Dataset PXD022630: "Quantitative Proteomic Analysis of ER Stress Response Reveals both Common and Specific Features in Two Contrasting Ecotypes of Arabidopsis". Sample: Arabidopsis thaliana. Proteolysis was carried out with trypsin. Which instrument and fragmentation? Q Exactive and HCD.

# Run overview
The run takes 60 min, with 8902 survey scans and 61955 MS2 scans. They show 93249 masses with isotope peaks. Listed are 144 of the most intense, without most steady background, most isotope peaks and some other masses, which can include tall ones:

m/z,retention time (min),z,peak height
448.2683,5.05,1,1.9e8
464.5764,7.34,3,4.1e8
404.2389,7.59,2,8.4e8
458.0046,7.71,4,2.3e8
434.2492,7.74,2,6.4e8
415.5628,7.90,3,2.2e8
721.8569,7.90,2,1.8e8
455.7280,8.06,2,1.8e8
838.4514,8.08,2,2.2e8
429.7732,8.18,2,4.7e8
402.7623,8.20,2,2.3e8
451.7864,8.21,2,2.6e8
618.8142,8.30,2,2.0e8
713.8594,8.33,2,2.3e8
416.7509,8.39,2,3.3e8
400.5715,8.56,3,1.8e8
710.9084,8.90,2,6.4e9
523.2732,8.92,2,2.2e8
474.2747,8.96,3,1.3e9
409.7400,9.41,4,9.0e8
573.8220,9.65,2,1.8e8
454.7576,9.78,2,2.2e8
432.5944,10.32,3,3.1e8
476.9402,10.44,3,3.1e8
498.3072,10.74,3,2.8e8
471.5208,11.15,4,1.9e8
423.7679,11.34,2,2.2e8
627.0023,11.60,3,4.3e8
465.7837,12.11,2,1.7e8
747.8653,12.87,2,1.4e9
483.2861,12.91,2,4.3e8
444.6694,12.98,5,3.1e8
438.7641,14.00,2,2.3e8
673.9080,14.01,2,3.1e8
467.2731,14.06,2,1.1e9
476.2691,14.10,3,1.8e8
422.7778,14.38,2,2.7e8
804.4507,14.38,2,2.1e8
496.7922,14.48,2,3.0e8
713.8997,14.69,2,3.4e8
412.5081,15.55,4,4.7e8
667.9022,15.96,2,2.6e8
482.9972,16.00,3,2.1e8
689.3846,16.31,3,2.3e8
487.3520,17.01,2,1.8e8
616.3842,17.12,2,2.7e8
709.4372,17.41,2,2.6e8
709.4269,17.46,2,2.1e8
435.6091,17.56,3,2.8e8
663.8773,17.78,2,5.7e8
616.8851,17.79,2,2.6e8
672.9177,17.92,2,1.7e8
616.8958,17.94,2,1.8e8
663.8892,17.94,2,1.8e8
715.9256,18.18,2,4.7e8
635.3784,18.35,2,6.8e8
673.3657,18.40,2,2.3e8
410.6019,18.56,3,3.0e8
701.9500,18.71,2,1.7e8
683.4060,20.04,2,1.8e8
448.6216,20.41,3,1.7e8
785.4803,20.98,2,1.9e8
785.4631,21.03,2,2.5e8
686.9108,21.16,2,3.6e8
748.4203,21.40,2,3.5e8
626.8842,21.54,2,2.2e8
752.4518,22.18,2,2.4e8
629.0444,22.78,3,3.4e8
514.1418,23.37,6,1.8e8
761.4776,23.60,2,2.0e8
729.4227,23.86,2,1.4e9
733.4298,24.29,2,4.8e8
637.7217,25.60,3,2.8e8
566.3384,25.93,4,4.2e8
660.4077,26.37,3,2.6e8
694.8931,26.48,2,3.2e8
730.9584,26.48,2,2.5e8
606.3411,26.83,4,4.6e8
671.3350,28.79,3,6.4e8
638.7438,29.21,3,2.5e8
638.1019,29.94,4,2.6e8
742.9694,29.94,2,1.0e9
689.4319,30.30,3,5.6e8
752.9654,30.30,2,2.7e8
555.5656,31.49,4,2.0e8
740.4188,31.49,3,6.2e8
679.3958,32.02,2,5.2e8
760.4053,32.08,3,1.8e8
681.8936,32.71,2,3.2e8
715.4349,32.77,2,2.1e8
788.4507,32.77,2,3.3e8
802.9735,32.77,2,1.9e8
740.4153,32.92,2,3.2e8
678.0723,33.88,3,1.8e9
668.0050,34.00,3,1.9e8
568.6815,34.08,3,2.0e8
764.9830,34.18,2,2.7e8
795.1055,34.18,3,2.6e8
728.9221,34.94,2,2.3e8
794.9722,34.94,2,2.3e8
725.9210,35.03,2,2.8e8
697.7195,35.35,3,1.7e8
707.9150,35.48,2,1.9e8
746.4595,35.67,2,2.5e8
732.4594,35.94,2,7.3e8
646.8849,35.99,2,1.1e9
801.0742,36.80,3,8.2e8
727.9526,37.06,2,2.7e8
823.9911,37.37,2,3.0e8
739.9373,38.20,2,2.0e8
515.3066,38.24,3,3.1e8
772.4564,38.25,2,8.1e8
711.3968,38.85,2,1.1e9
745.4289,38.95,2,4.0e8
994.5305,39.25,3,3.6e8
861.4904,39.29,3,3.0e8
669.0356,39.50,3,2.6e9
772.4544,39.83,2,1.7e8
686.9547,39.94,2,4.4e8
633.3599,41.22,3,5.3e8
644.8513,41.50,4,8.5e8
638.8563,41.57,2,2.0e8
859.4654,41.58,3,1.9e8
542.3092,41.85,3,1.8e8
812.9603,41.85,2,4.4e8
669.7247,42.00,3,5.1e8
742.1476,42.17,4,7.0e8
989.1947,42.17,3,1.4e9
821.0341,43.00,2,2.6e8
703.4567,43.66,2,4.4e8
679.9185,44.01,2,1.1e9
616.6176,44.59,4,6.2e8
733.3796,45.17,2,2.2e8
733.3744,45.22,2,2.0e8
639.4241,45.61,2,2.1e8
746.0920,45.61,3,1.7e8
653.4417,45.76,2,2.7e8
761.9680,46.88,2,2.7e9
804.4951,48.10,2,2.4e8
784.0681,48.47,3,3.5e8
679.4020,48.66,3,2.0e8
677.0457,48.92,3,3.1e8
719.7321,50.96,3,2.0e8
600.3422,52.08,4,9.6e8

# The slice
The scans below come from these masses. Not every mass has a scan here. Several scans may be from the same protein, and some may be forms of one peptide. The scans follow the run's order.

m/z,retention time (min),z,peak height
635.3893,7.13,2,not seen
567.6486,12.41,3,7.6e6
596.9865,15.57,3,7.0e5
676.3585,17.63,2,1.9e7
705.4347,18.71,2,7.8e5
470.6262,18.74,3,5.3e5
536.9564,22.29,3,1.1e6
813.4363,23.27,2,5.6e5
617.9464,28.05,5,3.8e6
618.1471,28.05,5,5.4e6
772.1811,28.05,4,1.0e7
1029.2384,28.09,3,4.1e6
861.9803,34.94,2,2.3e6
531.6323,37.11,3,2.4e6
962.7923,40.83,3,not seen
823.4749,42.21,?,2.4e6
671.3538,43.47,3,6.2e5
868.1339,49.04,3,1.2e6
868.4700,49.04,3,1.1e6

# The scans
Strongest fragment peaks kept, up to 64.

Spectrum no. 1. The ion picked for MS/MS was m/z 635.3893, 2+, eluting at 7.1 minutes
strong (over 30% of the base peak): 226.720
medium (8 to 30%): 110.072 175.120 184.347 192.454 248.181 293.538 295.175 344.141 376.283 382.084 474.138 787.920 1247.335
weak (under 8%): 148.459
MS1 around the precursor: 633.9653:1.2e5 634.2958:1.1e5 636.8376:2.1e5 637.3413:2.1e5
Likeliest peptide: none found

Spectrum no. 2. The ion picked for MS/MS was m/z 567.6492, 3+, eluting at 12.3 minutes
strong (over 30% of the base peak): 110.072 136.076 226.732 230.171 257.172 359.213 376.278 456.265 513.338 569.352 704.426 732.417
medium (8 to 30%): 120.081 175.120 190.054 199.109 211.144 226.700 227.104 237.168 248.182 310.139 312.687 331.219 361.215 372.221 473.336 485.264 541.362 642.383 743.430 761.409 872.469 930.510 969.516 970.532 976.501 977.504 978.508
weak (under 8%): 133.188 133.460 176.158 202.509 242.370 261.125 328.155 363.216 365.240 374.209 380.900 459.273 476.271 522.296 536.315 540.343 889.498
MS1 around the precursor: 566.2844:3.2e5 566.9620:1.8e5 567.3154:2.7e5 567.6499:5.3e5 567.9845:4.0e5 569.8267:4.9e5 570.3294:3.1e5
Likeliest peptide: (+229.16)-EPLYPETEHK(+229.16), probability 90%
Protein: hypothetical protein (At1g60000, A0A178WD38)
Annotated peaks: 569.352 -> b3; 136.076 -> imm(Y); 376.278 -> y1; 230.171 -> cleaved tag; 732.417 -> b4; 110.072 -> imm(H); 513.338 -> y2; 359.213 -> b1; 257.172 -> y2 2+; 456.265 -> b2; 704.426 -> a4; 969.516 -> y6; 541.362 -> a3; 227.104 -> internal PE; 743.430 -> y4; 642.383 -> y3; 331.219 -> a1; 310.139 -> internal PET-H2O; 485.264 -> y6 2+; 199.109 -> internal PE-CO; 211.144 -> internal PL; 872.469 -> y5; 970.532 -> y6 13C; 312.687 -> y3-H2O 2+; 372.221 -> y4 2+; 328.155 -> internal PET; 261.125 -> internal YP; 374.209 -> internal PLY; 363.216 -> y4-H2O 2+

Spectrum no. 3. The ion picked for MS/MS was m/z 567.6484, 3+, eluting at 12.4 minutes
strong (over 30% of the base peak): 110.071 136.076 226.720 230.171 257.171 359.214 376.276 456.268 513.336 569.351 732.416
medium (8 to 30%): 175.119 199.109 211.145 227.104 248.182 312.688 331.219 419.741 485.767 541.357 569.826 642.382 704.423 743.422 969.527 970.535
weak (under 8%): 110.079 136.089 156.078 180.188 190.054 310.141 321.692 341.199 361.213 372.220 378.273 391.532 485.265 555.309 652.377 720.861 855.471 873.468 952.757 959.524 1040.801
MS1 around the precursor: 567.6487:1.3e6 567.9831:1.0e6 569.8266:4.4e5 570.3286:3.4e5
Same precursor as scan 2 and at about the same time. Shared peaks include that scan's y1, y2, y2 2+, y3, y4, y4 2+, y6 and y6 2+.
Likeliest peptide: (+229.16)-EPLYPETEHK(+229.16), probability 90%
Protein: hypothetical protein (At1g60000, A0A178WD38)
Annotated peaks: 136.076 -> imm(Y); 569.351 -> b3; 376.276 -> y1; 230.171 -> cleaved tag; 732.416 -> b4; 110.071 -> imm(H); 513.336 -> y2; 359.214 -> b1; 257.171 -> y2 2+; 456.268 -> b2; 541.357 -> a3; 704.423 -> a4; 743.422 -> y4; 227.104 -> internal PE; 969.527 -> y6; 642.382 -> y3; 331.219 -> a1; 211.145 -> internal PL; 199.109 -> internal PE-CO; 312.688 -> y3-H2O 2+; 485.265 -> y6 2+; 372.220 -> y4 2+; 321.692 -> y3 2+

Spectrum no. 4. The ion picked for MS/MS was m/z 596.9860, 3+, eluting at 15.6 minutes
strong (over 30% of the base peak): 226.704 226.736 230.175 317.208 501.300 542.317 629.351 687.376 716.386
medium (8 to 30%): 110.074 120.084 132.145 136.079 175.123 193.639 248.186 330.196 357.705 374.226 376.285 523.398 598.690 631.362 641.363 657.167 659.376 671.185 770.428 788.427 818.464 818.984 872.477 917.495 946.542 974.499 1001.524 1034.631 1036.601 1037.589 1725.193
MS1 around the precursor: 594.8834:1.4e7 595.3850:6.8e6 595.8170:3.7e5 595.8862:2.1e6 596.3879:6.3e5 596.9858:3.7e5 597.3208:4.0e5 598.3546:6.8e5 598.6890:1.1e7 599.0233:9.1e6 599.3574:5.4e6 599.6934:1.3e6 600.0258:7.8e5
Likeliest peptide: (+229.16)-SPSWTEGVSSPAAQR, probability 99%
Protein: Probable serine/threonine-protein kinase SIS8 (SIS8, Q9C9U5)
Annotated peaks: 716.386 -> y7; 542.317 -> y5; 230.175 -> cleaved tag; 629.351 -> y6; 687.376 -> b4; 317.208 -> b1; 501.300 -> b3; 872.477 -> y9; 974.499 -> b7; 175.123 -> y1; 1001.524 -> y10; 788.427 -> b5; 770.428 -> b5-H2O; 374.226 -> y3

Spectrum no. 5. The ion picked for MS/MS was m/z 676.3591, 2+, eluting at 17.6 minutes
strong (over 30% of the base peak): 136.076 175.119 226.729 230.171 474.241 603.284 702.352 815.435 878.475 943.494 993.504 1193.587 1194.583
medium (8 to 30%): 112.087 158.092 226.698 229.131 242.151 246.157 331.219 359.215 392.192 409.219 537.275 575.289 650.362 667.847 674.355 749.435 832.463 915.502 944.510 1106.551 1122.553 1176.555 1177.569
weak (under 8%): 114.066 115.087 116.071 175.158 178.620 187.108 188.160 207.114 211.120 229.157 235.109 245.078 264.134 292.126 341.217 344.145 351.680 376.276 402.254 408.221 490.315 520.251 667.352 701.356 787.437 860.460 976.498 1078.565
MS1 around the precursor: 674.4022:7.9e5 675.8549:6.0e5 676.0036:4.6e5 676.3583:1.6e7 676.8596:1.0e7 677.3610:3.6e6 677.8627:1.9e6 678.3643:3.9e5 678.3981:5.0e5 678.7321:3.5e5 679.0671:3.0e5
Likeliest peptide: (+229.16)-EDEVLQYAR, probability 90%
Protein: ATP-citrate synthase alpha chain protein 1 (ACLA-1, Q9SGY2) (or a close relative)
Annotated peaks: 702.352 -> b4; 175.119 -> y1; 815.435 -> b5; 603.284 -> b3; 943.494 -> b6; 136.076 -> imm(Y); 230.171 -> cleaved tag; 878.475 -> y7; 474.241 -> b2; 993.504 -> y8; 749.435 -> y6; 158.092 -> y1-NH3; 229.131 -> y2-NH3; 331.219 -> a1; 359.215 -> b1; 944.510 -> b6 13C; 650.362 -> y5; 242.151 -> internal LQ; 392.192 -> y3-NH3; 1106.551 -> b7; 674.355 -> a4; 575.289 -> a3; 915.502 -> a6; 246.157 -> y2; 112.087 -> imm(R-NH3); 409.219 -> y3; 667.847 -> p-NH3 2+; 537.275 -> y4; 787.437 -> a5; 235.109 -> internal YA; 245.078 -> internal DE; 344.145 -> internal DEV; 207.114 -> internal YA-CO; 860.460 -> y7-H2O; 1078.565 -> a7; 264.134 -> internal QY-CO; 520.251 -> y4-NH3; 667.352 -> p-H2O 2+; 341.217 -> internal VLQ; 292.126 -> internal QY

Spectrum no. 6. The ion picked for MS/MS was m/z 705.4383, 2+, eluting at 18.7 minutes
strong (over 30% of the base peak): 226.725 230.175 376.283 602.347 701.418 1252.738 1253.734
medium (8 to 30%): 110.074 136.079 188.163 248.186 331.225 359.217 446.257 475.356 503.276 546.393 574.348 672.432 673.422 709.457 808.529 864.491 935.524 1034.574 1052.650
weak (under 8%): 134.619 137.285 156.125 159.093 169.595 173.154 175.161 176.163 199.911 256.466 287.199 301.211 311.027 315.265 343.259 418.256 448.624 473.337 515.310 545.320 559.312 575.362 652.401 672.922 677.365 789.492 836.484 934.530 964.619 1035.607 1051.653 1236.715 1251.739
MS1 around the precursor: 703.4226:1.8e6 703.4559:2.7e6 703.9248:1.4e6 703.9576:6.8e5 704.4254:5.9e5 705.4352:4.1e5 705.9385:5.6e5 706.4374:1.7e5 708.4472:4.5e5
Likeliest peptide: (+229.16)-ESGVVYAVK(+229.16), probability 99%
Protein: Dihydroorotase, mitochondrial (PYR4, O04904)
Annotated peaks: 230.175 -> cleaved tag; 376.283 -> y1; 701.418 -> b5; 602.347 -> b4; 709.457 -> y4; 673.422 -> a5; 359.217 -> b1; 935.524 -> b7; 546.393 -> y3; 864.491 -> b6; 574.348 -> a4; 503.276 -> b3; 475.356 -> y2; 331.225 -> a1; 808.529 -> y5; 136.079 -> imm(Y); 446.257 -> b2; 1051.653 -> y8; 836.484 -> a6; 964.619 -> y7; 418.256 -> a2

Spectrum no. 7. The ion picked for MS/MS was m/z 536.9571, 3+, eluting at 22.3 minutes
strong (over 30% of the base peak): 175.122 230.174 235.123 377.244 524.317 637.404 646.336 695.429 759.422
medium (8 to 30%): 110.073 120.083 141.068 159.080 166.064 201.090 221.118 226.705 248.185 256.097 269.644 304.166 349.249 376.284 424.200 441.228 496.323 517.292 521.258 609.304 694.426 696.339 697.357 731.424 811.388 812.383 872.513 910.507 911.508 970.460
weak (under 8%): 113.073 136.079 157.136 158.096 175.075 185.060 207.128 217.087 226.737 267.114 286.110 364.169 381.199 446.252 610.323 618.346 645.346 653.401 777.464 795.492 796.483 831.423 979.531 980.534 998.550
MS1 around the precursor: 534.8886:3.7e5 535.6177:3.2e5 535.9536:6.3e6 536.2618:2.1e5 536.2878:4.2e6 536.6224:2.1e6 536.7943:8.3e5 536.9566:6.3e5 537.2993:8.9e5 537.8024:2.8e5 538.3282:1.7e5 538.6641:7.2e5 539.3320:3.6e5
Likeliest peptide: (+229.16)-FFLGTDSAPHER isolated at M+3, probability 99%
Protein: Dihydroorotase, mitochondrial (PYR4, O04904)
Annotated peaks: 524.317 -> b2; 377.244 -> b1; 175.122 -> y1; 230.174 -> cleaved tag; 695.429 -> b4 13C; 235.123 -> internal PH; 637.404 -> b3; 694.426 -> b4; 269.644 -> y4 2+; 120.083 -> imm(F); 441.228 -> y3; 911.508 -> b6 13C; 110.073 -> imm(H); 521.258 -> y4-NH3; 910.507 -> b6; 304.166 -> y2; 812.383 -> y7 13C; 221.118 -> y3 2+; 141.068 -> internal GT-H2O; 496.323 -> a2; 349.249 -> a1; 811.388 -> y7; 424.200 -> y3-NH3; 159.080 -> internal GT; 980.534 -> b7-H2O 13C; 217.087 -> internal TD; 207.128 -> internal PH-CO; 364.169 -> internal PHE; 267.114 -> internal HE; 777.464 -> b5-H2O; 979.531 -> b7-H2O; 158.096 -> y1-NH3

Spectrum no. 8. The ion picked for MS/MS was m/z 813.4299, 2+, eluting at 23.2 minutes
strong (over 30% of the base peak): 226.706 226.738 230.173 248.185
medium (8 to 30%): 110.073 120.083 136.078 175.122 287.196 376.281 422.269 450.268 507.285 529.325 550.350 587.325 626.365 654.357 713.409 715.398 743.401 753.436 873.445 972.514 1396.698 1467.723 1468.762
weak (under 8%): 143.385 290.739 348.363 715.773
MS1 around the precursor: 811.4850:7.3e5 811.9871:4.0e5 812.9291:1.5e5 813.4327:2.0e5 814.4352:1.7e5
Likeliest peptide: (+229.16)-GYGFVC(+57.02)YSSK(+229.16), probability 99%
Protein: hypothetical protein (At1g60000, A0A178WD38)
Annotated peaks: 230.173 -> cleaved tag; 654.357 -> b4; 376.281 -> y1; 873.445 -> y5; 626.365 -> a4; 550.350 -> y3; 753.436 -> b5; 287.196 -> b1; 713.409 -> y4; 136.078 -> imm(Y); 507.285 -> b3; 972.514 -> y6; 422.269 -> a2; 450.268 -> b2; 120.083 -> imm(F)

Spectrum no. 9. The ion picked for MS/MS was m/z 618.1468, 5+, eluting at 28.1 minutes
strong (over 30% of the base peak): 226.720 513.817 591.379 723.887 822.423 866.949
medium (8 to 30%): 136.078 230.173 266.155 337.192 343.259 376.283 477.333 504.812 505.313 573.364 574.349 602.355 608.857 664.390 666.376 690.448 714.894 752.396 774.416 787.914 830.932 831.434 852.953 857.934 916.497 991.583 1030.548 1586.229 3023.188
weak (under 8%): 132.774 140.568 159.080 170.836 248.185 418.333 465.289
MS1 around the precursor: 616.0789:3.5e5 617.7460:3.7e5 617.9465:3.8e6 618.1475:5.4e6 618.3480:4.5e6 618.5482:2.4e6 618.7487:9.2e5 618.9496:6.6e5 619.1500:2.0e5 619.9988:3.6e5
Likeliest peptide: (+229.16)-LEEEEK(+229.16)DDGASAVLDPPAAVNTK(+229.16) isolated at M+1, probability 99%
Protein: hypothetical protein (At1g60000, A0A178WD38)
Annotated peaks: 866.949 -> b12 2+; 591.379 -> y3; 822.423 -> b11-H2O 2+; 513.817 -> y8 2+; 723.887 -> b8 2+; 787.914 -> b10 2+; 1030.548 -> b15 2+; 505.313 -> y8-NH3 2+; 752.396 -> b9 2+; 376.283 -> y1; 504.812 -> y8-H2O 2+; 230.173 -> cleaved tag; 916.497 -> b13 2+; 831.434 -> b11 2+; 573.364 -> a3; 337.192 -> internal PPAA; 477.333 -> y2; 608.857 -> b6 2+; 343.259 -> b1; 666.376 -> b7 2+; 266.155 -> internal PPA; 574.349 -> y3-NH3; 690.448 -> y4; 602.355 -> internal EK(+229.16)D; 857.934 -> b12-H2O 2+; 159.080 -> internal AS; 465.289 -> y7 2+

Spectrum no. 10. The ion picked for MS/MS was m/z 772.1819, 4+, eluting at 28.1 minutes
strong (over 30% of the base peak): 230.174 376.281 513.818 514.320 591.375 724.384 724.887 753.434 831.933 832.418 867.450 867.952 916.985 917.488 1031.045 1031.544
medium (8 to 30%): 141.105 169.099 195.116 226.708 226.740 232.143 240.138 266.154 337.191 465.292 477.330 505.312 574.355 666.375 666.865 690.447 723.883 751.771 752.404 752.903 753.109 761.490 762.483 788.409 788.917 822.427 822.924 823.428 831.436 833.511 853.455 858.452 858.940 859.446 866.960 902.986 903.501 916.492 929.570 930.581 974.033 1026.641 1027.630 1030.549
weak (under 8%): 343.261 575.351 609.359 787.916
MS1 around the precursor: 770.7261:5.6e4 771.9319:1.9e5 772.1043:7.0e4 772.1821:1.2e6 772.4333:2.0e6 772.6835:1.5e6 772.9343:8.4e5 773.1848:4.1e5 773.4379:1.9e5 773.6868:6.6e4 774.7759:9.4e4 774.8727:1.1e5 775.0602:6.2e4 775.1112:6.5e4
Likeliest peptide: (+229.16)-LEEEEK(+229.16)DDGASAVLDPPAAVNTK(+229.16), probability 99%
Protein: hypothetical protein (At1g60000, A0A178WD38)
Annotated peaks: 591.375 -> y3; 724.887 -> b8 2+ 13C2; 230.174 -> cleaved tag; 513.818 -> y8 2+; 724.384 -> b8 2+ 13C; 376.281 -> y1; 823.428 -> b11-NH3 2+ 13C; 477.330 -> y2; 723.883 -> b8 2+; 690.447 -> y4; 822.924 -> b11-NH3 2+; 266.154 -> internal PPA; 866.960 -> b12 2+; 859.446 -> b5; 788.917 -> b10 2+ 13C2; 337.191 -> internal PPAA; 240.138 -> internal PAA; 929.570 -> y7; 858.452 -> b12-NH3 2+; 761.490 -> y5; 752.903 -> b9 2+ 13C; 858.940 -> b12-NH3 2+ 13C; 762.483 -> y5 13C; 831.436 -> b11 2+; 788.409 -> b10 2+ 13C; 752.404 -> b9 2+; 465.292 -> y7 2+; 1030.549 -> b15 2+; 574.355 -> y3-NH3; 1027.630 -> y8 13C; 505.312 -> y8-NH3 2+; 822.427 -> b11-H2O 2+; 666.375 -> b7 2+; 1026.641 -> y8; 916.492 -> b13 2+; 787.916 -> b10 2+; 575.351 -> y3-NH3 13C; 343.261 -> b1

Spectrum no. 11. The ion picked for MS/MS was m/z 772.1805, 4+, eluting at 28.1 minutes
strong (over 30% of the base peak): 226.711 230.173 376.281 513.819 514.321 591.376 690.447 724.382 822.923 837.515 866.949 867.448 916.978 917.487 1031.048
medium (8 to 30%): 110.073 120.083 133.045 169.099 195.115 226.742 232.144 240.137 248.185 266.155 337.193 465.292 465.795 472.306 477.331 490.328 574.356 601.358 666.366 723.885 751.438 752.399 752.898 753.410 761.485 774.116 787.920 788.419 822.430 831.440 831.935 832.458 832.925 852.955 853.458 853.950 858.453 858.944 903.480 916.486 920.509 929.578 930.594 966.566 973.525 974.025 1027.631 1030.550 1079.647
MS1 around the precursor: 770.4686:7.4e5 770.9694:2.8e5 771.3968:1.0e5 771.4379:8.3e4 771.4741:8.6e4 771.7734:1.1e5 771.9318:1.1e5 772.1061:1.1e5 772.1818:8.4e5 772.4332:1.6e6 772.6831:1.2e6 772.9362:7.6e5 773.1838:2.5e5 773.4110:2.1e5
Same precursor as scan 10 and at about the same time. Shared peaks include that scan's y1, y2, y3, y4, y5, y7, y7 2+ and y8 2+.
Likeliest peptide: (+229.16)-LEEEEK(+229.16)DDGASAVLDPPAAVNTK(+229.16), probability 99%
Protein: hypothetical protein (At1g60000, A0A178WD38)
Annotated peaks: 591.376 -> y3; 514.321 -> y8 2+ 13C; 867.448 -> b12 2+ 13C; 230.173 -> cleaved tag; 513.819 -> y8 2+; 690.447 -> y4; 917.487 -> b13 2+ 13C2; 724.382 -> b8 2+ 13C; 376.281 -> y1; 916.978 -> b13 2+ 13C; 866.949 -> b12 2+; 822.923 -> b11-NH3 2+; 723.885 -> b8 2+; 831.935 -> b11 2+ 13C; 266.155 -> internal PPA; 477.331 -> y2; 1030.550 -> b15 2+; 930.594 -> y7 13C; 337.193 -> internal PPAA; 240.137 -> internal PAA; 929.578 -> y7; 753.410 -> b9 2+ 13C2; 574.356 -> y3-NH3; 916.486 -> b13 2+; 761.485 -> y5; 752.898 -> b9 2+ 13C; 831.440 -> b11 2+; 666.366 -> b7 2+; 822.430 -> b11-H2O 2+; 465.292 -> y7 2+; 787.920 -> b10 2+; 752.399 -> b9 2+; 601.358 -> b3; 472.306 -> b2

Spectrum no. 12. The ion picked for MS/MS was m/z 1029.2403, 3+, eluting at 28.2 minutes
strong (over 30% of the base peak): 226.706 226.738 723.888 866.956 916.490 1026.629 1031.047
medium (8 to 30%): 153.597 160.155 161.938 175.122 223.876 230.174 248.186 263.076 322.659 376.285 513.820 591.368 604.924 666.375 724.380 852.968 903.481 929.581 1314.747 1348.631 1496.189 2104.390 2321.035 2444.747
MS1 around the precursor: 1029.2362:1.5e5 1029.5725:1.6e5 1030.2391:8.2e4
The same neutral mass as scan 10, at another charge and at about the same time. Shared peaks include scan 10's b7 2+, b8 2+, b12 2+, b13 2+, y1, y7, y8 and y8 2+.
Likeliest peptide: (+229.16)-LEEEEK(+229.16)DDGASAVLDPPAAVNTK(+229.16), probability 90%
Protein: hypothetical protein (At1g60000, A0A178WD38)
Annotated peaks: 1026.629 -> y8; 723.888 -> b8 2+; 866.956 -> b12 2+; 916.490 -> b13 2+; 230.174 -> cleaved tag; 513.820 -> y8 2+; 929.581 -> y7; 724.380 -> b8 2+ 13C; 666.375 -> b7 2+; 376.285 -> y1

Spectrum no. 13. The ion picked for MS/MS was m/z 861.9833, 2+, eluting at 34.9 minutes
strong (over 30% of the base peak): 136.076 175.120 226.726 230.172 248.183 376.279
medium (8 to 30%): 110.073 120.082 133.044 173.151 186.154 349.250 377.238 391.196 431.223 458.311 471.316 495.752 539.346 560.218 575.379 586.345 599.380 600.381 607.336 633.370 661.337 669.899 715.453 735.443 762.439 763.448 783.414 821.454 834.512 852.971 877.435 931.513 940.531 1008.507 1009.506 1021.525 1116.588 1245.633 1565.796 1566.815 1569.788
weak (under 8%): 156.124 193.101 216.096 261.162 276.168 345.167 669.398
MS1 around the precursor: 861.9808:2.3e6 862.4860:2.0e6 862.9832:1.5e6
Likeliest peptide: none found

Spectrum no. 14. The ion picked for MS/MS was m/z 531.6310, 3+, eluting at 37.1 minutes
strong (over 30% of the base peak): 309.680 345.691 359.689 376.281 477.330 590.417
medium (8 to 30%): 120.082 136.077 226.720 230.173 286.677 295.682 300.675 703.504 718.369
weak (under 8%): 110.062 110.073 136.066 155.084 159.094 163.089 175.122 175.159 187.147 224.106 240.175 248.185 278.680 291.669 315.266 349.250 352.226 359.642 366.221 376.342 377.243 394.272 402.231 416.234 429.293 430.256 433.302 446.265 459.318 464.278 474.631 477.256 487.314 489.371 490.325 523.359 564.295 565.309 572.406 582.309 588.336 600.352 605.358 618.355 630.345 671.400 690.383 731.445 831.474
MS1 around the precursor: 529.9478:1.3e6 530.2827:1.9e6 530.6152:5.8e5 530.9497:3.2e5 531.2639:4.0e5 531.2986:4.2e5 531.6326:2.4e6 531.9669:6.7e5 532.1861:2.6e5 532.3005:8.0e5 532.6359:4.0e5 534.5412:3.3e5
Likeliest peptide: no confident match

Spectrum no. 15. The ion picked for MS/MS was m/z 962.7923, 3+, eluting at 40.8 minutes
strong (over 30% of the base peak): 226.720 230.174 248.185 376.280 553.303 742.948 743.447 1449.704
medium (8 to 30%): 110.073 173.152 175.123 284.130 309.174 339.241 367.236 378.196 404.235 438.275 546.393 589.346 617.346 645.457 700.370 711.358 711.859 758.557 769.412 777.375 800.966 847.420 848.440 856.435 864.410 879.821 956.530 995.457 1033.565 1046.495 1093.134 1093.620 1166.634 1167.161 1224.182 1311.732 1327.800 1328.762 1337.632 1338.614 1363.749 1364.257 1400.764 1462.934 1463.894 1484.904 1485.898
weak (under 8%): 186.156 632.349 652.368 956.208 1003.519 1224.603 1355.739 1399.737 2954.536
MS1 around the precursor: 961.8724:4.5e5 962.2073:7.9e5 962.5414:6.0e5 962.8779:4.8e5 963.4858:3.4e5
Likeliest peptide: (+229.16)-C(+57.02)NIC(+57.02)SMLNDVPGEYFSHLDATGR isolated at M+1, probability 75%; (+229.16)-C(+57.02)NIC(+57.02)SMLN(+0.98)DVPGEYFSHLDATGR, probability 25%
Either deamidation, or the instrument picked a heavier isotope.
Protein: Protein transport protein SEC24 A (SEC24A, Q9SFU0)
Annotated peaks (best match): 230.174 -> cleaved tag; 1449.704 -> y13; 864.410 -> b5; 617.346 -> b3; 404.235 -> y4; 995.457 -> b6; 1338.614 -> b9 13C; 856.435 -> y8; 1337.632 -> b9; 777.375 -> b4; 769.412 -> y7; 110.073 -> imm(H); 175.123 -> y1; 1046.495 -> y19-NH3 2+; 589.346 -> a3; 632.349 -> y6; 1003.519 -> y9

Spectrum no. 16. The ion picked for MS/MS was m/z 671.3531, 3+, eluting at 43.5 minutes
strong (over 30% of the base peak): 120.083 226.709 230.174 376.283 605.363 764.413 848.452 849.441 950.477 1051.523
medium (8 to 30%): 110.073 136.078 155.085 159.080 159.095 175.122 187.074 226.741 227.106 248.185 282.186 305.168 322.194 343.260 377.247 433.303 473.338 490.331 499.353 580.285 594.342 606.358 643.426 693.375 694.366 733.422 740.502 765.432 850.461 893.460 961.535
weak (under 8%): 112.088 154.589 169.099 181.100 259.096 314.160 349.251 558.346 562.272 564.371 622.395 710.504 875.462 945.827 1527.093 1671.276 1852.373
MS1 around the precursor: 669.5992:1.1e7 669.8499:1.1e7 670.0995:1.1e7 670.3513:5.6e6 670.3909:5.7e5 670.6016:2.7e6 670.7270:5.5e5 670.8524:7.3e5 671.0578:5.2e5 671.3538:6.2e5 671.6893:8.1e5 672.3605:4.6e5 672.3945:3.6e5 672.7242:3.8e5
Likeliest peptide: (+229.16)-FLDQDLTGEALEEFR, probability 90%; (+229.16)-FIDQDITGEALEEFR, probability 10%
The I/L forms fit the peaks equally well.
Protein: Probable serine/threonine-protein kinase SIS8 (SIS8, Q9C9U5)
Annotated peaks (best match): 848.452 -> b5; 230.174 -> cleaved tag; 120.083 -> imm(F); 605.363 -> b3; 950.477 -> y8; 849.441 -> b5 13C; 1051.523 -> y9; 764.413 -> y6; 322.194 -> y2; 175.122 -> y1; 490.331 -> b2; 377.247 -> b1; 606.358 -> b3 13C; 580.285 -> y4; 733.422 -> b4; 893.460 -> y7; 693.375 -> y5; 159.080 -> internal TG; 305.168 -> y2-NH3; 187.074 -> internal GE; 961.535 -> b6; 349.251 -> a1; 112.088 -> imm(R-NH3); 259.096 -> internal EE; 562.272 -> y4-H2O

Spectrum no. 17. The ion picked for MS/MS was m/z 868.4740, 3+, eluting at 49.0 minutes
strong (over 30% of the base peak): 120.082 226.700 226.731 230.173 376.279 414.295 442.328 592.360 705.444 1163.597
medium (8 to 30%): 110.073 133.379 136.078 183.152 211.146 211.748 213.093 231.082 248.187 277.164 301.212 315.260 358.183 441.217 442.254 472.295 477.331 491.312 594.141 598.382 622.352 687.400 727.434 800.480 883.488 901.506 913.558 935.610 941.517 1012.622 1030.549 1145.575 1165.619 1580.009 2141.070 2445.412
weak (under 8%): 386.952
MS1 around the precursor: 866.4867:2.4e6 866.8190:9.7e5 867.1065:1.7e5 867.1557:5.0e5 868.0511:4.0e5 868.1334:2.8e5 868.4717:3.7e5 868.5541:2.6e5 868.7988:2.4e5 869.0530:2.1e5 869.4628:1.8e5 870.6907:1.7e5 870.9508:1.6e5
Likeliest peptide: (+229.16)-ALPSESSFDPLM(+15.99)TLYLTDK(+229.16) isolated at M+1, probability 99%
Protein: Dihydroorotase, mitochondrial (PYR4, O04904)
Annotated peaks: 376.279 -> y1; 1163.597 -> b9; 230.173 -> cleaved tag; 414.295 -> b2; 120.082 -> imm(F); 592.360 -> y3; 705.444 -> y4; 491.312 -> y2; 183.152 -> internal LP-CO; 136.078 -> imm(Y); 358.183 -> internal PLM(+15.99); 727.434 -> b5; 901.506 -> b7; 883.488 -> b7-H2O; 301.212 -> b1; 598.382 -> b4; 211.146 -> internal LP; 277.164 -> internal LY; 1030.549 -> b8-H2O; 1145.575 -> b9-H2O; 213.093 -> internal DP

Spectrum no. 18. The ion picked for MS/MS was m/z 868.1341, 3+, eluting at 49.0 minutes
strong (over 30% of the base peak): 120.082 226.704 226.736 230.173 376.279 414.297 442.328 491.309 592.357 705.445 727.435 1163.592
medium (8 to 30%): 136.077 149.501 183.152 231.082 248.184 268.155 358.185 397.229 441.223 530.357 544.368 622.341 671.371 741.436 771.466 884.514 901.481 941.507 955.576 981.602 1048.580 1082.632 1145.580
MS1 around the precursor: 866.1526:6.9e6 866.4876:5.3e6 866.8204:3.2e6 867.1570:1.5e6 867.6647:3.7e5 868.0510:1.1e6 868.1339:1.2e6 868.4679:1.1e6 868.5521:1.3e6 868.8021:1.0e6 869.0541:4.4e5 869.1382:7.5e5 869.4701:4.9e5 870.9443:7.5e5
Likeliest peptide: (+229.16)-ALPSESSFDPLM(+15.99)TLYLTDK(+229.16), probability 99%
Protein: Dihydroorotase, mitochondrial (PYR4, O04904)
Annotated peaks: 376.279 -> y1; 230.173 -> cleaved tag; 1163.592 -> b9; 705.445 -> y4; 592.357 -> y3; 120.082 -> imm(F); 491.309 -> y2; 414.297 -> b2; 727.435 -> b5; 358.185 -> internal PLM(+15.99); 1048.580 -> b8; 1082.632 -> y7; 901.481 -> b7; 136.077 -> imm(Y); 1145.580 -> b9-H2O; 981.602 -> y6

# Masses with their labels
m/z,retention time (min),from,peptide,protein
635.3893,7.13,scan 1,unlabelled,-
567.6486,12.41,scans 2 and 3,(+229.16)-EPLYPETEHK(+229.16),hypothetical protein (A0A178WD38)
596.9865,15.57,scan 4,(+229.16)-SPSWTEGVSSPAAQR,SIS8
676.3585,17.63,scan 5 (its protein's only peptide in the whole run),(+229.16)-EDEVLQYAR,ACLA-1 (or a close relative) (rests on one peptide)
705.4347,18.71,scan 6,(+229.16)-ESGVVYAVK(+229.16),PYR4
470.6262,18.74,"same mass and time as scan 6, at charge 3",(+229.16)-ESGVVYAVK(+229.16),PYR4
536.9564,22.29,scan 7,(+229.16)-FFLGTDSAPHER isolated at M+3,PYR4
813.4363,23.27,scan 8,(+229.16)-GYGFVC(+57.02)YSSK(+229.16),hypothetical protein (A0A178WD38)
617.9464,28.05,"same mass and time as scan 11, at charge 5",(+229.16)-LEEEEK(+229.16)DDGASAVLDPPAAVNTK(+229.16),hypothetical protein (A0A178WD38)
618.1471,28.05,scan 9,(+229.16)-LEEEEK(+229.16)DDGASAVLDPPAAVNTK(+229.16) isolated at M+1,hypothetical protein (A0A178WD38)
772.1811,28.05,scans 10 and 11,(+229.16)-LEEEEK(+229.16)DDGASAVLDPPAAVNTK(+229.16),hypothetical protein (A0A178WD38)
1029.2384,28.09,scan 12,(+229.16)-LEEEEK(+229.16)DDGASAVLDPPAAVNTK(+229.16),hypothetical protein (A0A178WD38)
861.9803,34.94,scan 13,unlabelled,-
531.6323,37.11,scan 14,unlabelled,-
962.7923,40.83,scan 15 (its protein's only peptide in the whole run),(+229.16)-C(+57.02)NIC(+57.02)SMLNDVPGEYFSHLDATGR isolated at M+1 (uncertain),SEC24A (rests on one peptide)
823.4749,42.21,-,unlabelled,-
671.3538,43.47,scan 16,(+229.16)-FLDQDLTGEALEEFR,SIS8
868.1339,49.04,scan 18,(+229.16)-ALPSESSFDPLM(+15.99)TLYLTDK(+229.16),PYR4
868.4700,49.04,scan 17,(+229.16)-ALPSESSFDPLM(+15.99)TLYLTDK(+229.16) isolated at M+1,PYR4

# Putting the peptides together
- Scans 2, 3, 8, 9, 10, 11 and 12: 3 peptides of hypothetical protein (At1g60000, A0A178WD38). These scans cover residues 64-86, 169-178 and 219-228 of its 258 residues.
- Scans 4 and 16: 2 peptides of Probable serine/threonine-protein kinase SIS8 (SIS8, Q9C9U5). These scans cover residues 490-504 and 777-791 of its 1030 residues.
- Scans 6, 7, 17 and 18: 3 peptides of Dihydroorotase, mitochondrial (PYR4, O04904). These scans cover residues 93-111, 122-130 and 275-286 of its 377 residues.